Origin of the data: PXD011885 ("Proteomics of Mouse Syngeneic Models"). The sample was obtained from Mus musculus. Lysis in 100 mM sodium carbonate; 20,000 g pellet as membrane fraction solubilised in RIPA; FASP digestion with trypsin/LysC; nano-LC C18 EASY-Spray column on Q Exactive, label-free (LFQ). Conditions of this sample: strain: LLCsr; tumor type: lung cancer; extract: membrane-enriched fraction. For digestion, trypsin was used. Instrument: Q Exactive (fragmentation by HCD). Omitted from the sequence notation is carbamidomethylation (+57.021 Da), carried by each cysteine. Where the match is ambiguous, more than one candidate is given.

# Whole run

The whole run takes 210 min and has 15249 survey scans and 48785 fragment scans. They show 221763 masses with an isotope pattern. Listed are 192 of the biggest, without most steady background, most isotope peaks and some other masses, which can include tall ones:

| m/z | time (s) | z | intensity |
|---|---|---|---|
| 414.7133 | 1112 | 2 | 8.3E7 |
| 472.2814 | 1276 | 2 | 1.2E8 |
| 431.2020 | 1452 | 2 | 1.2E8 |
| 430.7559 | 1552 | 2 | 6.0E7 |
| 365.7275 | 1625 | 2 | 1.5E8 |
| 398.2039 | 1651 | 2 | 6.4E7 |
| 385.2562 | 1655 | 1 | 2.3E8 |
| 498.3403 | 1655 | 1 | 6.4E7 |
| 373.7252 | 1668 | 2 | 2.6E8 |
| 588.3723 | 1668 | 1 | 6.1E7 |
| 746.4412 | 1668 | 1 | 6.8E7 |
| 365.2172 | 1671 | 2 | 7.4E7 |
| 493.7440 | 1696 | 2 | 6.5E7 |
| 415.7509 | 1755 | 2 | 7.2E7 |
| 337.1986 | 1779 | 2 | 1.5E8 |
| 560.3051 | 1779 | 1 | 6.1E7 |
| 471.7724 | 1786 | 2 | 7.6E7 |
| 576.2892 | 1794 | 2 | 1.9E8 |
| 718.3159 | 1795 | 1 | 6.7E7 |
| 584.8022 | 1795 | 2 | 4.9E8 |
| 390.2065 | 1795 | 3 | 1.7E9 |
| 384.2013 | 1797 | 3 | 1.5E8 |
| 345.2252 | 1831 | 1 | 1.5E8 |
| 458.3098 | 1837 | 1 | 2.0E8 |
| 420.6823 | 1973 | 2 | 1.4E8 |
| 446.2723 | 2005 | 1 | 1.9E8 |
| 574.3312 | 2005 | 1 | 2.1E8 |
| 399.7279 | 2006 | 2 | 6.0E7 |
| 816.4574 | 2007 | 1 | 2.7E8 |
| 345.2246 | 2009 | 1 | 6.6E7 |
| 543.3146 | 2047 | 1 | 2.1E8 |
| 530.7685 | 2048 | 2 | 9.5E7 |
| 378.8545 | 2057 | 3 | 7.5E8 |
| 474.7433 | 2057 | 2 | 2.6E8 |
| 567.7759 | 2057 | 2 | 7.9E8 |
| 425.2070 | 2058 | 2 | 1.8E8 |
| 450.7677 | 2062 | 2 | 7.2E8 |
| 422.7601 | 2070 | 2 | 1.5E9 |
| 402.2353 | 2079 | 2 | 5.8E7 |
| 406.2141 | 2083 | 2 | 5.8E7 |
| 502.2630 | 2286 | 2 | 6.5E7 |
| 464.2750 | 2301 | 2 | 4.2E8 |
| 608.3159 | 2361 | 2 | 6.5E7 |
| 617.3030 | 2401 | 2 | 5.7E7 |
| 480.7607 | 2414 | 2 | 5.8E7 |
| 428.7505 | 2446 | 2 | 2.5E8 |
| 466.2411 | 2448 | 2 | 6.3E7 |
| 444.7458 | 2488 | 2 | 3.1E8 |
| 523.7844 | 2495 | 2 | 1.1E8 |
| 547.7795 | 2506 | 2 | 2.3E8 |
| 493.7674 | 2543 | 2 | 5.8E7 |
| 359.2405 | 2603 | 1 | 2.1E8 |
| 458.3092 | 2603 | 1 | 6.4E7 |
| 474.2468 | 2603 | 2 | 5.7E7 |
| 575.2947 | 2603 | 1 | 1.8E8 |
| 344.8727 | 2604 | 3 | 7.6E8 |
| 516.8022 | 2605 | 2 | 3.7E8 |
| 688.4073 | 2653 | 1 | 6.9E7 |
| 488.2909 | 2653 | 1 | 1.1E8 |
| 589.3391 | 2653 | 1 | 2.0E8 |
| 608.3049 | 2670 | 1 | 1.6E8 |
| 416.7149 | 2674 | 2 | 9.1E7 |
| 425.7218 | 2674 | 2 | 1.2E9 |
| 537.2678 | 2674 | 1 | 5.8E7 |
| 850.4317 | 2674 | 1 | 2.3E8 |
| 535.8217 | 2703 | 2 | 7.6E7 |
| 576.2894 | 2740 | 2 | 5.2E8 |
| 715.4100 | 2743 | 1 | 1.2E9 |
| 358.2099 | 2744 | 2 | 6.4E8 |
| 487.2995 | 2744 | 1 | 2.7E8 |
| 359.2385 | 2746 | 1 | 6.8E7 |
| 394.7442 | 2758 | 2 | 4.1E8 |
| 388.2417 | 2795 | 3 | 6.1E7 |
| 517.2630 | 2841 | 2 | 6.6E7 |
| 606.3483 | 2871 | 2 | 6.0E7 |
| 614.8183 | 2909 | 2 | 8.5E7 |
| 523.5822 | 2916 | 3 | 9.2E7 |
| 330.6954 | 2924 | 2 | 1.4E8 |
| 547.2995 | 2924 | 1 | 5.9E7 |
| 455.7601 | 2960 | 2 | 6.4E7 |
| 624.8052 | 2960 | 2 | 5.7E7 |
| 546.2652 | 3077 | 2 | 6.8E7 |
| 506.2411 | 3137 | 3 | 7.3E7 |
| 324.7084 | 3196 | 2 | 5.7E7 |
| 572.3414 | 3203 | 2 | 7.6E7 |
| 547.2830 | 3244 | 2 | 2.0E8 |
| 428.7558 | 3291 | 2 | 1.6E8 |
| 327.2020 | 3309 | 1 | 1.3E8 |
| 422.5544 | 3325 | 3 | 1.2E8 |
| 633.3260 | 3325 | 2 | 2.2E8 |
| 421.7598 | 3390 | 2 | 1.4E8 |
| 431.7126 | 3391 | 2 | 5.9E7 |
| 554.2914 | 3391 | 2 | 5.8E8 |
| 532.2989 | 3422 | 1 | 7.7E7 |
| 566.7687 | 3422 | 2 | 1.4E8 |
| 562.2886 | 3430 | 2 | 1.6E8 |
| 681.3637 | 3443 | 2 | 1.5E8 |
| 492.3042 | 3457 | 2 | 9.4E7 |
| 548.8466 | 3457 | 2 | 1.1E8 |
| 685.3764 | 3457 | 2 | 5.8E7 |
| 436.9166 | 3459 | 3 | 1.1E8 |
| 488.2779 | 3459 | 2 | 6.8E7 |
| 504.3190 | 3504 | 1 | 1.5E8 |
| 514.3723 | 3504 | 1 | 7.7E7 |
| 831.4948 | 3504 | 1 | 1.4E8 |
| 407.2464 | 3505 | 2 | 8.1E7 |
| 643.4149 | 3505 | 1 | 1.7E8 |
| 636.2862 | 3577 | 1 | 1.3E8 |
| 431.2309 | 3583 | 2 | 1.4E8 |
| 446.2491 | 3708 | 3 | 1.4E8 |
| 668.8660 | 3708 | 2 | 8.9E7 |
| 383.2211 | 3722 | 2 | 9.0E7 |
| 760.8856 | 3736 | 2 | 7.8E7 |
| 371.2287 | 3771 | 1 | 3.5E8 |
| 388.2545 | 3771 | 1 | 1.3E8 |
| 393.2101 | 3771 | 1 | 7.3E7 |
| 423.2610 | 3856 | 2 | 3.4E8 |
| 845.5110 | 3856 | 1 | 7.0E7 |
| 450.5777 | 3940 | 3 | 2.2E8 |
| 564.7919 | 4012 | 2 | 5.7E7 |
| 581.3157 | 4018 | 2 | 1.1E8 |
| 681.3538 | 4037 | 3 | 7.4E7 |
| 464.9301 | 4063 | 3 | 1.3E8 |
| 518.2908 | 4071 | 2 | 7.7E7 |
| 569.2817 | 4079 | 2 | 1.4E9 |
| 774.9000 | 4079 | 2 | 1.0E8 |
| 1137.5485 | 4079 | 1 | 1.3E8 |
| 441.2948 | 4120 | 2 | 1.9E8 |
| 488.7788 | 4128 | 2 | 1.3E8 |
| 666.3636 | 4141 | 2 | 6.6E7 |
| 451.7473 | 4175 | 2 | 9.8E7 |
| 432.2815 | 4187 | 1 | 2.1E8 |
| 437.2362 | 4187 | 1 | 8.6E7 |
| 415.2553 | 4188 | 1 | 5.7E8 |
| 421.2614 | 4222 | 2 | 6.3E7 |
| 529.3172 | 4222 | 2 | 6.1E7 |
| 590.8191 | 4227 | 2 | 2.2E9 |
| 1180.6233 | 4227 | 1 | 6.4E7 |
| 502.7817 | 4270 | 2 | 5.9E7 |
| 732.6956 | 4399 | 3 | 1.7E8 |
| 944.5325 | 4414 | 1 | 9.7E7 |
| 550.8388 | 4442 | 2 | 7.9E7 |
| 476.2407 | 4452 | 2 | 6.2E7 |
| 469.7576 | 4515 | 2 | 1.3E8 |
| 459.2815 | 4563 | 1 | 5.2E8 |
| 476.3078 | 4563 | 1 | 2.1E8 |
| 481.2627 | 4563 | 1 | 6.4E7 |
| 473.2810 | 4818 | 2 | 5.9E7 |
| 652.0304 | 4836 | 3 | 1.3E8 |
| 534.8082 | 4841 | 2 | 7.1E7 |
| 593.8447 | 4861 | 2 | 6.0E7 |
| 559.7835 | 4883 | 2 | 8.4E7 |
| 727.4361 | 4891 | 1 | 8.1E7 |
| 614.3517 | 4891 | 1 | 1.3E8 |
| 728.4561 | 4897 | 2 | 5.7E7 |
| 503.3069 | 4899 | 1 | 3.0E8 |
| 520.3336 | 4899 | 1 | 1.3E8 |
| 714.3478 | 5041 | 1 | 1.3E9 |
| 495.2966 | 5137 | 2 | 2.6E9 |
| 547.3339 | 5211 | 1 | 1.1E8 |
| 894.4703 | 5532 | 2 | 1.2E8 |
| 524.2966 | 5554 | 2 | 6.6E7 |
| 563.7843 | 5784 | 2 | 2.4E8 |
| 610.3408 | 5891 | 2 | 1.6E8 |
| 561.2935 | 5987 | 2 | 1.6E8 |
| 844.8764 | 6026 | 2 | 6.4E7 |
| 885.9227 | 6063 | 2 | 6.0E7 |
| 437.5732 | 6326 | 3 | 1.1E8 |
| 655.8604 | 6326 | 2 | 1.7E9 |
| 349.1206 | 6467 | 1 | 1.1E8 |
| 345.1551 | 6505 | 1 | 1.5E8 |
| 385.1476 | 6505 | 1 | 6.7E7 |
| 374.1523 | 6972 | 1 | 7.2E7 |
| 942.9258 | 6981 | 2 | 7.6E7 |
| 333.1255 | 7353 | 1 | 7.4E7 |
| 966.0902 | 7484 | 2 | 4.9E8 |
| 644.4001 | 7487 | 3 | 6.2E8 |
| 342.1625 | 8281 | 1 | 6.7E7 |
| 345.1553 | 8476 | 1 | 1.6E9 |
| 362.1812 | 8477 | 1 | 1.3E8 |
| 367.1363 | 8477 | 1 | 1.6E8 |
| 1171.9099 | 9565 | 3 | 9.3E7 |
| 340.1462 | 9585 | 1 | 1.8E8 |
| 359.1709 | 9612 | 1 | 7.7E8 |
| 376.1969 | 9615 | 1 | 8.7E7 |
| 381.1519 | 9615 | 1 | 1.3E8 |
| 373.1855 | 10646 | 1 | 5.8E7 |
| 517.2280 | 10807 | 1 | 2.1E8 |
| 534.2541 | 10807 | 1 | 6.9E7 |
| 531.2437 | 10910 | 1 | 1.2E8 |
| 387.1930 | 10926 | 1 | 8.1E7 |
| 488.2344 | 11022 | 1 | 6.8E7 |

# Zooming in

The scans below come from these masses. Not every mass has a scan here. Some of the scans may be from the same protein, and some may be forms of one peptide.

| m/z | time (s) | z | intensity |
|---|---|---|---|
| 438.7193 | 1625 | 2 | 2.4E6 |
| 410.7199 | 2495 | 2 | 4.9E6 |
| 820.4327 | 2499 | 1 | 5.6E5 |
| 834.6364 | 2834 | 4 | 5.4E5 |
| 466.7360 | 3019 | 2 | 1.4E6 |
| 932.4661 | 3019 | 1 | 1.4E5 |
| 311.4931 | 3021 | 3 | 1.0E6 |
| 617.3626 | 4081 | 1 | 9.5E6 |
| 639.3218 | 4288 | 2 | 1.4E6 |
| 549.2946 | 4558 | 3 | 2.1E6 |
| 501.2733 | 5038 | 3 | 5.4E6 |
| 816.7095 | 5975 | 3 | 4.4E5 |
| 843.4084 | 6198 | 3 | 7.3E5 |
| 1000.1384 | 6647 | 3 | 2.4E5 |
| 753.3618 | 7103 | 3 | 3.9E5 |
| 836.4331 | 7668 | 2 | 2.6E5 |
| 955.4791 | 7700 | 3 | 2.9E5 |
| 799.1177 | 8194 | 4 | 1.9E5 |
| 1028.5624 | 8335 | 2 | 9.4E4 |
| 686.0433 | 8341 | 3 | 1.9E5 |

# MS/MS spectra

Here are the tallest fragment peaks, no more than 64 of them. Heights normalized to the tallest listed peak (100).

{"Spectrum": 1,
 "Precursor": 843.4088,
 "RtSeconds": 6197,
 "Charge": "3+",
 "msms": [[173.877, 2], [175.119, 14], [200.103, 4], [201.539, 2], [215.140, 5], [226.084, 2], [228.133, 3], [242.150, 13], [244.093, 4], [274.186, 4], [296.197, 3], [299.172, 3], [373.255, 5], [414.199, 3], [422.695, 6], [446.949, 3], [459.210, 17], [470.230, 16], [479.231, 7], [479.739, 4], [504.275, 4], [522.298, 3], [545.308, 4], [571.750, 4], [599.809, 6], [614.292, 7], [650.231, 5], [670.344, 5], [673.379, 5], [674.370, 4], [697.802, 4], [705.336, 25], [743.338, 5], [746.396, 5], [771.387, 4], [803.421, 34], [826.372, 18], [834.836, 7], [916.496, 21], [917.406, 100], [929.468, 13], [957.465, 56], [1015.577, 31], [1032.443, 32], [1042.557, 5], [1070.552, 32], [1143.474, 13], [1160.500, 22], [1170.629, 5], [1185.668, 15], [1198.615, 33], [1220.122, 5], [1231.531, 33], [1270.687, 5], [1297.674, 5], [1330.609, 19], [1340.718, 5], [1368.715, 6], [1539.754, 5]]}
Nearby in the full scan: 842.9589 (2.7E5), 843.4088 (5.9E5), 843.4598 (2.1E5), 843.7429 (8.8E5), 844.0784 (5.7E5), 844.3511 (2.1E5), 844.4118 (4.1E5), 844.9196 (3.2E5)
Potential peptides:
  NRDVEETLLQVAQDPDCGDVVR (confidence 0.99)
Fragment ions: y1 (175.119); internal AQ (200.103); internal TL (215.140); internal QV (228.133); internal LQ (242.150); internal QD (244.093); y2 (274.186); internal QVA (299.172); y3 (373.255); internal VAQD (414.199); b7++ (422.695); y8++ (459.210); b8-H2O++ (470.230); b8++ (479.231); y5 (545.308); y10-H2O++ (571.750); b10++ (599.809); b5 (614.292); y6 (705.336); b6 (743.338); b7-H2O (826.372); y8 (917.406); a8 (929.468); b8 (957.465); y9 (1032.443); a9 (1042.557); b9 (1070.552); y10-NH3 (1143.474); y10 (1160.500); b10 (1198.615); y11 (1231.531); b11 (1297.674); y12 (1330.609); a12 (1340.718); b12 (1368.715)

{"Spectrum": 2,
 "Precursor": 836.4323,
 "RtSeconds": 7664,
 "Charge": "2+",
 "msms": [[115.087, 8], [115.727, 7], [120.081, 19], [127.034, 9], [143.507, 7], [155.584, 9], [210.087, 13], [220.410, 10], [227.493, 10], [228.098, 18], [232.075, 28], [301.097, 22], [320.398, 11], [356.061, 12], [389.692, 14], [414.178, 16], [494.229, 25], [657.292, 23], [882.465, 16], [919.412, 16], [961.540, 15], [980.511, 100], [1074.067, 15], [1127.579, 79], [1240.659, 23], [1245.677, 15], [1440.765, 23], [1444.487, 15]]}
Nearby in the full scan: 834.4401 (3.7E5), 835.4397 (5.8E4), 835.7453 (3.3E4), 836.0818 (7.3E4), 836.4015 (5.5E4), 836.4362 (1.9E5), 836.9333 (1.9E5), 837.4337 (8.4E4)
Potential peptides:
  ACSILFPLIYSEMK (confidence 0.90)
Fragment ions: imm(F) (120.081); b2 (232.075); b3-H2O (301.097); b4-H2O (414.178); y4 (494.229); y5 (657.292); y8 (980.511); y9 (1127.579); y10 (1240.659); y12 (1440.765)

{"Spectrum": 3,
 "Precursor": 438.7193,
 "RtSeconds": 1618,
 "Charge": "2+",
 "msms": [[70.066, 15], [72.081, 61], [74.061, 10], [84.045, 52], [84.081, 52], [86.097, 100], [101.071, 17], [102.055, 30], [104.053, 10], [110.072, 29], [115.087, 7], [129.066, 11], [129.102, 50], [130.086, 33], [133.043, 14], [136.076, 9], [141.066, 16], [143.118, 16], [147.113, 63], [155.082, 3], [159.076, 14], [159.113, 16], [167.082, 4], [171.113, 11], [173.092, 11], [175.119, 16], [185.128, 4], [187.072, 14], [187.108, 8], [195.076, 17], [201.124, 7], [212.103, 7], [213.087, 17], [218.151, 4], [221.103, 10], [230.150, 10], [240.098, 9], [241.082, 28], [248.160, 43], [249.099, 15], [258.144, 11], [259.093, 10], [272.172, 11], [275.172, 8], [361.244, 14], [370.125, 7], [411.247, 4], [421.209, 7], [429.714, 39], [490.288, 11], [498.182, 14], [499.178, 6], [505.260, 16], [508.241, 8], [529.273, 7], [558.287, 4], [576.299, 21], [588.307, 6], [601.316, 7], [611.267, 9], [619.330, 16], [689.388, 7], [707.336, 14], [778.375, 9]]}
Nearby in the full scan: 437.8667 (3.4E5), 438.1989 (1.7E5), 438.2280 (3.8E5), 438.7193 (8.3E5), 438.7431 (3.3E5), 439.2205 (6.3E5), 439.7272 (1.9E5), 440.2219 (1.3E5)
Potential peptides:
  QEEELTK (confidence 0.99)
Fragment ions: imm(T) (74.061); imm(E-H2O) (84.045); imm(K-NH3) (84.081); imm(L/I) (86.097); a1 (101.071); imm(E) (102.055); y1-H2O (129.102); y1-NH3 (130.086); y1 (147.113); y2-H2O (230.150); b2-H2O (240.098); b2-NH3 (241.082); y2 (248.160); y3 (361.244); b3-NH3 (370.125); parent-H2O++ (429.714); y4 (490.288); b4-H2O (498.182); y5-H2O (601.316); b5-H2O (611.267); y5 (619.330)

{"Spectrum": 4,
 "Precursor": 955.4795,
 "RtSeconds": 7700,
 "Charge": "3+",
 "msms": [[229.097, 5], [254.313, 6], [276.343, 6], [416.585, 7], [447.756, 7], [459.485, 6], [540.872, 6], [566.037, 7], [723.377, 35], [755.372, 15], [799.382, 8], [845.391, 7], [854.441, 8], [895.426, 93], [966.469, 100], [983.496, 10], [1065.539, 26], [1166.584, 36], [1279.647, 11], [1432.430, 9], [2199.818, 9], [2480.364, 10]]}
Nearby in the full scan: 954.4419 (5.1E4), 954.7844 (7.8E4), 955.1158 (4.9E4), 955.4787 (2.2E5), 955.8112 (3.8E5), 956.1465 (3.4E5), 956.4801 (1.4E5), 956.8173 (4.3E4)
Potential peptides: unidentified

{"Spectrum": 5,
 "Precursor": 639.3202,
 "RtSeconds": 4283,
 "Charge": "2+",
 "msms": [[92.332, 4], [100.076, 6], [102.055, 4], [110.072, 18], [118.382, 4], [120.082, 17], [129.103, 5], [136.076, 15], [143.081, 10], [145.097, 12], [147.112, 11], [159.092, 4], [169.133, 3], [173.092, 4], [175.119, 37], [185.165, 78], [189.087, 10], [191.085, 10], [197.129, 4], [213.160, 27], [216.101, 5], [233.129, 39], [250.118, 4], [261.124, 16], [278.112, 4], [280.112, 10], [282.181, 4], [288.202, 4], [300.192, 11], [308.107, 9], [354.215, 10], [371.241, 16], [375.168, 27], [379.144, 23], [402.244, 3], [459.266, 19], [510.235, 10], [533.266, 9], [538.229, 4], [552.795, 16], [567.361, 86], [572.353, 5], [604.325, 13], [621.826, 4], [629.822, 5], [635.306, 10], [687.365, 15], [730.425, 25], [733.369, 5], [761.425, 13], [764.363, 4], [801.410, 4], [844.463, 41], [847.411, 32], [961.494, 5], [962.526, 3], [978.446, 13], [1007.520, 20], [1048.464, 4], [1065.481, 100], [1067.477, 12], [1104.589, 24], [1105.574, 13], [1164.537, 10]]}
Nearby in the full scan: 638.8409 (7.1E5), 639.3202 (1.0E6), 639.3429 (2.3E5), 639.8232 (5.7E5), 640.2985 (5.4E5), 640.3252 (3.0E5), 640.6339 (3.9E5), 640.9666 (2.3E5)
Potential peptides:
  IVSMNENMALR (confidence 0.99)
Fragment ions: imm(E) (102.055); y1 (175.119); a2 (185.165); b2 (213.160); b3-H2O (282.181); y2 (288.202); b3 (300.192); y5 (604.325); y6 (733.369); y7 (847.411); y8 (978.446); y9-NH3 (1048.464); y9 (1065.481); y10 (1164.537)

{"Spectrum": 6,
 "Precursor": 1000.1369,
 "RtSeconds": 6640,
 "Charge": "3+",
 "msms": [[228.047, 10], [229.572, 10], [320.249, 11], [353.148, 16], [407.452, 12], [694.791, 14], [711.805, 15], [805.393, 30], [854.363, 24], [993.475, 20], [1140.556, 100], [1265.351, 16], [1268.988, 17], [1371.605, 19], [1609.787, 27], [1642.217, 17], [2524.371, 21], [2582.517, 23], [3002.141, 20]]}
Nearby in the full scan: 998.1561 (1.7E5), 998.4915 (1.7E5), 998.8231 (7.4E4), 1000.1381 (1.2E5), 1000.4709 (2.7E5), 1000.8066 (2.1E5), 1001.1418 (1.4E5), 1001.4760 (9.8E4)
Potential peptides:
  GDVVHCWYTGTLPDGTVFDTNIQTSSK (confidence 0.60)
Fragment ions: y15++ (805.393); b7 (854.363); y9 (993.475); y10 (1140.556); b12-H2O (1371.605); y15 (1609.787)

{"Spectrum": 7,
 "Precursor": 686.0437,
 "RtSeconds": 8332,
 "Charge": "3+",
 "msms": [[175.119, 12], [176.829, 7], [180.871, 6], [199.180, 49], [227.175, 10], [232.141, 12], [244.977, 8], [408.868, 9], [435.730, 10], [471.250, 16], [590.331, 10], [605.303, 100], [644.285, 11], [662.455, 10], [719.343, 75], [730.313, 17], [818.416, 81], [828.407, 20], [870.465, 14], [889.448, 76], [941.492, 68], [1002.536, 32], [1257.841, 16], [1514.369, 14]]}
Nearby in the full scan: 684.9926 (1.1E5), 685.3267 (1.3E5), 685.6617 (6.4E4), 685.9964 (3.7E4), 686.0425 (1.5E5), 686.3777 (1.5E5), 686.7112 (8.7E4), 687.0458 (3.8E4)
Potential peptides:
  LLAGDSEALALLAVNPFEGR (confidence 0.99)
Fragment ions: y1 (175.119); a2 (199.180); b2 (227.175); y2 (232.141); y5 (605.303); y6 (719.343); y7 (818.416); b9 (870.465); y8 (889.448); b10 (941.492); y9 (1002.536)

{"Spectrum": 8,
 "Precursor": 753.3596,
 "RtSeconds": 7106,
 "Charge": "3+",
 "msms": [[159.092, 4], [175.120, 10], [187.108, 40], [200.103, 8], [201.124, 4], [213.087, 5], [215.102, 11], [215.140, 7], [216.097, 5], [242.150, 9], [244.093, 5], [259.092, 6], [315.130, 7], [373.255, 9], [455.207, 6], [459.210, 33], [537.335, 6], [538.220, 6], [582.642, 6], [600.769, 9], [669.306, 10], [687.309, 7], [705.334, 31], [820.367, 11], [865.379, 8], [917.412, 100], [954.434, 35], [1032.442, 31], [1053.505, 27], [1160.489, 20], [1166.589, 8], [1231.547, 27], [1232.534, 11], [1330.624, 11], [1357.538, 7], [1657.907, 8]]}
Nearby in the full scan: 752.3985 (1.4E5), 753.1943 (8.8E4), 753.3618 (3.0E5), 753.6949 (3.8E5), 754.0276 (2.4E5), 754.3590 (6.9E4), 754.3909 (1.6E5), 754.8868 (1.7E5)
Relative to scan 1, this peptide measures about 270.15 Da lighter. Shared peaks include that scan's y3, y6, y8, y8++, y9, y10, y11 and y12. Moved by the same mass: scan 1's b8 to 687.309 (b6 here).
Potential peptides:
  DVEETLLQVAQDPDCGDVVR (confidence 0.99)
Fragment ions: y1 (175.120); a2 (187.108); internal AQ (200.103); internal DP (213.087); b2 (215.102); internal TL (215.140); internal QD-CO (216.097); internal LQ (242.150); internal QD (244.093); internal EE (259.092); internal AQD (315.130); y3 (373.255); y8++ (459.210); b6-H2O (669.306); b6 (687.309); y6 (705.334); y7 (820.367); y8 (917.412); y9 (1032.442); y10 (1160.489); y11 (1231.547); y12 (1330.624)

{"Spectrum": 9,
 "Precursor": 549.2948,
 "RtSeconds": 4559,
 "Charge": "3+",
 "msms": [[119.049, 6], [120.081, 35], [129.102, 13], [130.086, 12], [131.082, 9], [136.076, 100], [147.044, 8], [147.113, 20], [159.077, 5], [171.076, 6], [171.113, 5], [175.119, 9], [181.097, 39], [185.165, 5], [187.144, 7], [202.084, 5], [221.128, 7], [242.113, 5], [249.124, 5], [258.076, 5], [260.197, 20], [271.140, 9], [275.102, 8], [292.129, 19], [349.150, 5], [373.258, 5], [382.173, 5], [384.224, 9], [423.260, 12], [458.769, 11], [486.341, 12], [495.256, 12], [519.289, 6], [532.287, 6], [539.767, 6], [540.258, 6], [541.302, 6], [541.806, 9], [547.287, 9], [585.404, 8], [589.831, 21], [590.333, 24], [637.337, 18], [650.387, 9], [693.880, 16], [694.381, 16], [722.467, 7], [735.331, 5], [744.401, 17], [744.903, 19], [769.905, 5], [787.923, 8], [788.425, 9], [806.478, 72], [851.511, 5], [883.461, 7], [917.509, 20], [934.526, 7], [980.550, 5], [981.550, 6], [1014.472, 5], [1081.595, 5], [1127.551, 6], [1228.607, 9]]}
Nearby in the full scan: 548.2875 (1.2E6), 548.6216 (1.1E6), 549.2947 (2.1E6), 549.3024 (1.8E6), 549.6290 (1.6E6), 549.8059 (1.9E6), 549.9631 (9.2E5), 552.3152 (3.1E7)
Potential peptides:
  ASTLLRDEELEEIK (confidence 0.90)
Fragment ions: y1-H2O (129.102); y1-NH3 (130.086); a2 (131.082); y1 (147.113); b2 (159.077); b3-H2O (242.113); y2 (260.197); y10++ (637.337); y11++ (693.880); y11++ isotope (694.381); y12++ (744.401); y12++ isotope (744.903); y13++ (787.923); y13++ isotope (788.425)

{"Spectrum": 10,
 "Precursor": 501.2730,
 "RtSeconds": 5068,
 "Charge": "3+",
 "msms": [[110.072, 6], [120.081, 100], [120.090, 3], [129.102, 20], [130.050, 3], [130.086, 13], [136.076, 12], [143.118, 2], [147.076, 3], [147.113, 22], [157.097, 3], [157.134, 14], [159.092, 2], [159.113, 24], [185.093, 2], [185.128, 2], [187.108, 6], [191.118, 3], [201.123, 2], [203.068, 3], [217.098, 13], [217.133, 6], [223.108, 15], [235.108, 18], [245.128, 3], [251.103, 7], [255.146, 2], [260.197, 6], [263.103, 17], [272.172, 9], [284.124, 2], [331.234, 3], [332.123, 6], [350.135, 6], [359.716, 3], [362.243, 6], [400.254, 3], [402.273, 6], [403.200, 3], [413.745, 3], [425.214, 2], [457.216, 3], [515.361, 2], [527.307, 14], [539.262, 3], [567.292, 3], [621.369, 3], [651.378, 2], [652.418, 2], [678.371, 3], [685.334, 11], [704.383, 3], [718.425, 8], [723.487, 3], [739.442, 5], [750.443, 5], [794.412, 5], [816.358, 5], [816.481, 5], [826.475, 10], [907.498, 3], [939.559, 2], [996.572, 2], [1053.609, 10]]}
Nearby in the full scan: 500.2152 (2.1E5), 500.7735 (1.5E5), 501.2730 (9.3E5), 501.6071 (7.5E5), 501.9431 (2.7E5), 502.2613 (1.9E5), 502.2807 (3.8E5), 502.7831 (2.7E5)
Potential peptides:
  FDSVGGLSSHIAALK (confidence 0.99)
Fragment ions: imm(H) (110.072); imm(F) (120.081); y1-H2O (129.102); y1-NH3 (130.086); y1 (147.113); internal VG (157.097); internal IA-CO (157.134); internal SV-CO (159.113); internal IA (185.128); internal SV (187.108); internal LS (201.123); internal DS (203.068); a2 (235.108); y2 (260.197); b2 (263.103); y3 (331.234); b3-H2O (332.123); b3 (350.135); y4 (402.273); y8++ (413.745); internal LSSH (425.214); y5 (515.361); y11++ (527.307); y6 (652.418); y7 (739.442); y8 (826.475); y9 (939.559); y10 (996.572); y11 (1053.609)

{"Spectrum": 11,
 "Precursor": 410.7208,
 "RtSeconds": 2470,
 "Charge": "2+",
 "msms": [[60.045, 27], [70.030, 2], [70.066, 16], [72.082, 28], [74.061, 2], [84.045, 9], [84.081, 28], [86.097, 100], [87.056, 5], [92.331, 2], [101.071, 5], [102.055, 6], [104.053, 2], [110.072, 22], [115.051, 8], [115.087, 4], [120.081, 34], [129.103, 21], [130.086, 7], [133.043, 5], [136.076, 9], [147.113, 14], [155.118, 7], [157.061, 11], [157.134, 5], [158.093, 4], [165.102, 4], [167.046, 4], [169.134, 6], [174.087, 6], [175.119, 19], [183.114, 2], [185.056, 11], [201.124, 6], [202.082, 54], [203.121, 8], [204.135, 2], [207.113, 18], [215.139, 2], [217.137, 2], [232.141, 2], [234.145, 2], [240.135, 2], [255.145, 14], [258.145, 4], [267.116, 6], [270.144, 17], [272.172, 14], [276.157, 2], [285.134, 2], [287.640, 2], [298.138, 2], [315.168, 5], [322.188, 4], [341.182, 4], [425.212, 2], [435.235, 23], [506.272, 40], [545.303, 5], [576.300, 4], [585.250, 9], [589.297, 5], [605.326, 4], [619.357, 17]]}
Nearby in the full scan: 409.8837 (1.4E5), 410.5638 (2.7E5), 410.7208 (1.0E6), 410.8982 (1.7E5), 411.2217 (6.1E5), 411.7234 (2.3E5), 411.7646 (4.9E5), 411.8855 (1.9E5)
Potential peptides:
  NSISFPR (confidence 0.85)
Fragment ions: imm(S) (60.045); imm(P) (70.066); imm(L/I) (86.097); a1 (87.056); imm(F) (120.081); y1-NH3 (158.093); a2 (174.087); y1 (175.119); internal SI-H2O (183.114); b2-NH3 (185.056); internal SI (201.124); b2 (202.082); y2-NH3 (255.145); y2 (272.172); b3-NH3 (298.138); b3 (315.168); y4 (506.272); y5 (619.357)

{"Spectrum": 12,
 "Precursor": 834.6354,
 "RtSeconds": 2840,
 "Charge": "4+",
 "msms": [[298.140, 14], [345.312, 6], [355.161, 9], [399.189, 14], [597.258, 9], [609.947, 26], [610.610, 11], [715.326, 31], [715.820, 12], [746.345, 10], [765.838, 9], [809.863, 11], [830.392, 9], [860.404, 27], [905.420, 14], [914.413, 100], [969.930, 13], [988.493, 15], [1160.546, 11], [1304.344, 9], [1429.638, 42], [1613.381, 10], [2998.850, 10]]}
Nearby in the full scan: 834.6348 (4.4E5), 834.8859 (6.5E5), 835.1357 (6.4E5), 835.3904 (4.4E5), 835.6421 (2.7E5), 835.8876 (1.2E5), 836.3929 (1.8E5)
Potential peptides:
  VPQESKDPAEGNGAQPEATPGDGDKPEETQEK (confidence 0.60)
Fragment ions: internal PAE (298.140); internal PQE (355.161); internal PEAT (399.189); y17+++ (609.947); y13++ (715.326); b15-NH3++ (746.345); y14++ (765.838); y31++++ (809.863); parent-NH3++++ (830.392); y7 (860.404); y17-H2O++ (905.420); y17++ (914.413); y18-NH3++ (969.930); y8 (988.493); y10 (1160.546); y13 (1429.638)

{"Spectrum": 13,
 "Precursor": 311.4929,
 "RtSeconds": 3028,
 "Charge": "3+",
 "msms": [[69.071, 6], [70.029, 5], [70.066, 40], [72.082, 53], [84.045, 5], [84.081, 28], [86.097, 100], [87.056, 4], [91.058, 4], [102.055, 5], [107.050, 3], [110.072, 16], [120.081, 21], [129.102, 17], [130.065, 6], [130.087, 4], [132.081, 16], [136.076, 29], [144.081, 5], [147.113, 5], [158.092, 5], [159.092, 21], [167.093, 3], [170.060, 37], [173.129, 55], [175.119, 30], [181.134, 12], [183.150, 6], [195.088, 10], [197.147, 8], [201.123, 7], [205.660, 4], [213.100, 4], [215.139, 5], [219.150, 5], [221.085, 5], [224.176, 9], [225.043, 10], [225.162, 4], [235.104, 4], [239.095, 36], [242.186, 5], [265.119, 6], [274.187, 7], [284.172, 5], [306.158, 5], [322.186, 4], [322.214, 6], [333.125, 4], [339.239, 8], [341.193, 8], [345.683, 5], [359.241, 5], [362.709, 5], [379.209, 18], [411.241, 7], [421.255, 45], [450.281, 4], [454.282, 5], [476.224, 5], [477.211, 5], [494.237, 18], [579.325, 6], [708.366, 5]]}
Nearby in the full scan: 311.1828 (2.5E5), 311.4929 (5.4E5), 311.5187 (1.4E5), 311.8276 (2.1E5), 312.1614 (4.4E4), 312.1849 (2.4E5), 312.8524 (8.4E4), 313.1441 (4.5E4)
Potential peptides:
  WYELGHK (confidence 0.95)
Fragment ions: imm(E-H2O) (84.045); imm(K-NH3) (84.081); imm(L/I) (86.097); imm(E) (102.055); imm(H) (110.072); y1-H2O (129.102); y1-NH3 (130.087); imm(Y) (136.076); y1 (147.113); imm(W) (159.092); y2 (284.172); y3 (341.193); y4 (454.282)

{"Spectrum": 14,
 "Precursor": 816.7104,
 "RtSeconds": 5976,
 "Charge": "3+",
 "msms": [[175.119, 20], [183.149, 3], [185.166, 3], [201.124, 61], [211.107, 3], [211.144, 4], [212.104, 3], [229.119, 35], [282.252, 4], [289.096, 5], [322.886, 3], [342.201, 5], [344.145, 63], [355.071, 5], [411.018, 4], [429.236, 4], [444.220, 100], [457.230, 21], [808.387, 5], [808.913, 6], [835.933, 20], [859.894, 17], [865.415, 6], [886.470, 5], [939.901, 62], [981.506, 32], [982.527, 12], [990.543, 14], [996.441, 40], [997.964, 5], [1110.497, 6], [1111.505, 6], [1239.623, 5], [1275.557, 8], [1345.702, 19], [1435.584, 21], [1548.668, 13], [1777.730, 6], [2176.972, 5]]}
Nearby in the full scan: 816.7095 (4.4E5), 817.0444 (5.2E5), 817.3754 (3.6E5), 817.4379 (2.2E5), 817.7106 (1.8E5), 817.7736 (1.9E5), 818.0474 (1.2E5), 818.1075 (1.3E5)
Potential peptides:
  DIDLICSNALEYNPDRDPGDR (confidence 0.90)
Fragment ions: y1 (175.119); a2 (201.124); b2-H2O (211.107); internal NP (212.104); b2 (229.119); internal IDL (342.201); b3 (344.145); a4 (429.236); y4 (444.220); b4 (457.230); y15++ (859.894); y16++ (939.901); y17++ (996.441); y19++ (1110.497)

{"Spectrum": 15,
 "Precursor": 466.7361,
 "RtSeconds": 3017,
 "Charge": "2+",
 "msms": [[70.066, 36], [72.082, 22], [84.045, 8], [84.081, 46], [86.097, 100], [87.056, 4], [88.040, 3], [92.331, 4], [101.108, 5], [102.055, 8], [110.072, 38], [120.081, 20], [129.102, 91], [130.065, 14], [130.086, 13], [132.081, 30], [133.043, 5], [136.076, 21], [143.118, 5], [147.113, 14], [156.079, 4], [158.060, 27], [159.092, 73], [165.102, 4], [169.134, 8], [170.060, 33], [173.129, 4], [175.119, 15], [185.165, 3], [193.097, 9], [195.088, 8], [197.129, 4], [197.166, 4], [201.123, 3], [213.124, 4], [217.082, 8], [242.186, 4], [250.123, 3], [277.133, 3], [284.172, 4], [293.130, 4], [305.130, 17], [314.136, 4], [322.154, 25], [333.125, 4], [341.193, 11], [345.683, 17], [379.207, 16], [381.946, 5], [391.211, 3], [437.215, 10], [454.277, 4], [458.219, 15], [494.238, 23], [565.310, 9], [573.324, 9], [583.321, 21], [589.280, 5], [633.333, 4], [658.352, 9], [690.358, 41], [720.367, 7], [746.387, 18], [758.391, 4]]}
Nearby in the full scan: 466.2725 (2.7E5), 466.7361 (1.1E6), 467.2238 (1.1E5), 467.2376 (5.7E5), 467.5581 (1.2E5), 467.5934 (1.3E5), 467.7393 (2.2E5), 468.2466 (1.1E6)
The same neutral mass as scan 13, at another charge and at about the same time. Recurring here: that scan's y1, y2, y3 and y4.
Potential peptides:
  WYELGHK (confidence 0.99)
Fragment ions: imm(E-H2O) (84.045); imm(K-NH3) (84.081); imm(L/I) (86.097); imm(K) (101.108); imm(E) (102.055); imm(H) (110.072); y1-H2O (129.102); y1-NH3 (130.086); imm(Y) (136.076); y1 (147.113); imm(W) (159.092); y2 (284.172); a2 (322.154); y3 (341.193); internal ELGH (437.215); y4 (454.277); parent-NH3++ (458.219); y5-H2O (565.310); y5 (583.321); y6 (746.387)

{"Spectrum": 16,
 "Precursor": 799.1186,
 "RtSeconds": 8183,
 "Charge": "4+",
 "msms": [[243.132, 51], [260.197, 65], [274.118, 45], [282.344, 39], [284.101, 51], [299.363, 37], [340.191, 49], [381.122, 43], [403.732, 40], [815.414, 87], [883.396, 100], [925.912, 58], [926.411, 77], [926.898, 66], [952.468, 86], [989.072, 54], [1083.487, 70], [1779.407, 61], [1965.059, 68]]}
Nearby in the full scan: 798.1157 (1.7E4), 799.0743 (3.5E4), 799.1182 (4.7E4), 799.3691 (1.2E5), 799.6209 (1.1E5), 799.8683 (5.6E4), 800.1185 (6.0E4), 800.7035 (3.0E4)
Potential peptides:
  DWNPKPVDMFLEELAEHCVGYCGADIK (confidence 0.60)
Fragment ions: internal LE (243.132); y2 (260.197); a2 (274.118); b2-H2O (284.101); internal GYC (381.122); y8 (883.396); y16++ (925.912); y16++ isotope (926.411); b8 (952.468); b9 (1083.487)

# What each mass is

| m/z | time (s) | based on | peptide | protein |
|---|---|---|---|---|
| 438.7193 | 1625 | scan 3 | QEEELTK | Ubxn4 |
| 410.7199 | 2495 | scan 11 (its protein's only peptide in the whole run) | NSISFPR | P2rx1 (rests on one peptide) |
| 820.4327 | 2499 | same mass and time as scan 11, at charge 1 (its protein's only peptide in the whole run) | NSISFPR | P2rx1 (rests on one peptide) |
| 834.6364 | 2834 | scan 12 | VPQESKDPAEGNGAQPEATPGDGDKPEETQEK (uncertain) | Ganab, if the peptide is right |
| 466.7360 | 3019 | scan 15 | WYELGHK | Asph |
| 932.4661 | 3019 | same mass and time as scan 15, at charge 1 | WYELGHK | Asph |
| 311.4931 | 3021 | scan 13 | WYELGHK | Asph |
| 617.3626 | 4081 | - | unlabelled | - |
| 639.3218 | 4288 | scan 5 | IVSMNENMALR | Tamm41 |
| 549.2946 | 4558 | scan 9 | ASTLLRDEELEEIK | Chp1 |
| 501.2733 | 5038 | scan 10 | FDSVGGLSSHIAALK | Atad2 |
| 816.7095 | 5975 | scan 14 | DIDLICSNALEYNPDRDPGDR | Atad2 |
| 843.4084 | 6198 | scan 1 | NRDVEETLLQVAQDPDCGDVVR | Tamm41 |
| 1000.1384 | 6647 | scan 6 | GDVVHCWYTGTLPDGTVFDTNIQTSSK (uncertain) | Fkbp3, if the peptide is right |
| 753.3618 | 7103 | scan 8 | DVEETLLQVAQDPDCGDVVR | Tamm41 |
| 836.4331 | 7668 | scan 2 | ACSILFPLIYSEMK | Sqle |
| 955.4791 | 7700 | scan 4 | unlabelled | - |
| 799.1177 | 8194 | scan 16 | DWNPKPVDMFLEELAEHCVGYCGADIK (uncertain) | Atad2, if the peptide is right |
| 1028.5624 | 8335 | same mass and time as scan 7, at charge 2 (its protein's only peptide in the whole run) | LLAGDSEALALLAVNPFEGR | Lmf1 (rests on one peptide) |
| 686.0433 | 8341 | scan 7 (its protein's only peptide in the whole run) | LLAGDSEALALLAVNPFEGR | Lmf1 (rests on one peptide) |

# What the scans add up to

- Scans 1, 5 and 8: 3 peptides of Phosphatidate cytidylyltransferase, mitochondrial (Tamm41, Q3TUH1). These scans cover residues 140-150 and 269-290 of its 337 residues.
- Scans 10 and 14: 2 peptides of ATPase family AAA domain-containing protein 2 (Atad2, Q8CDM1). These scans cover residues 80-94 and 701-721 of its 1040 residues. Scan 16 may belong here too.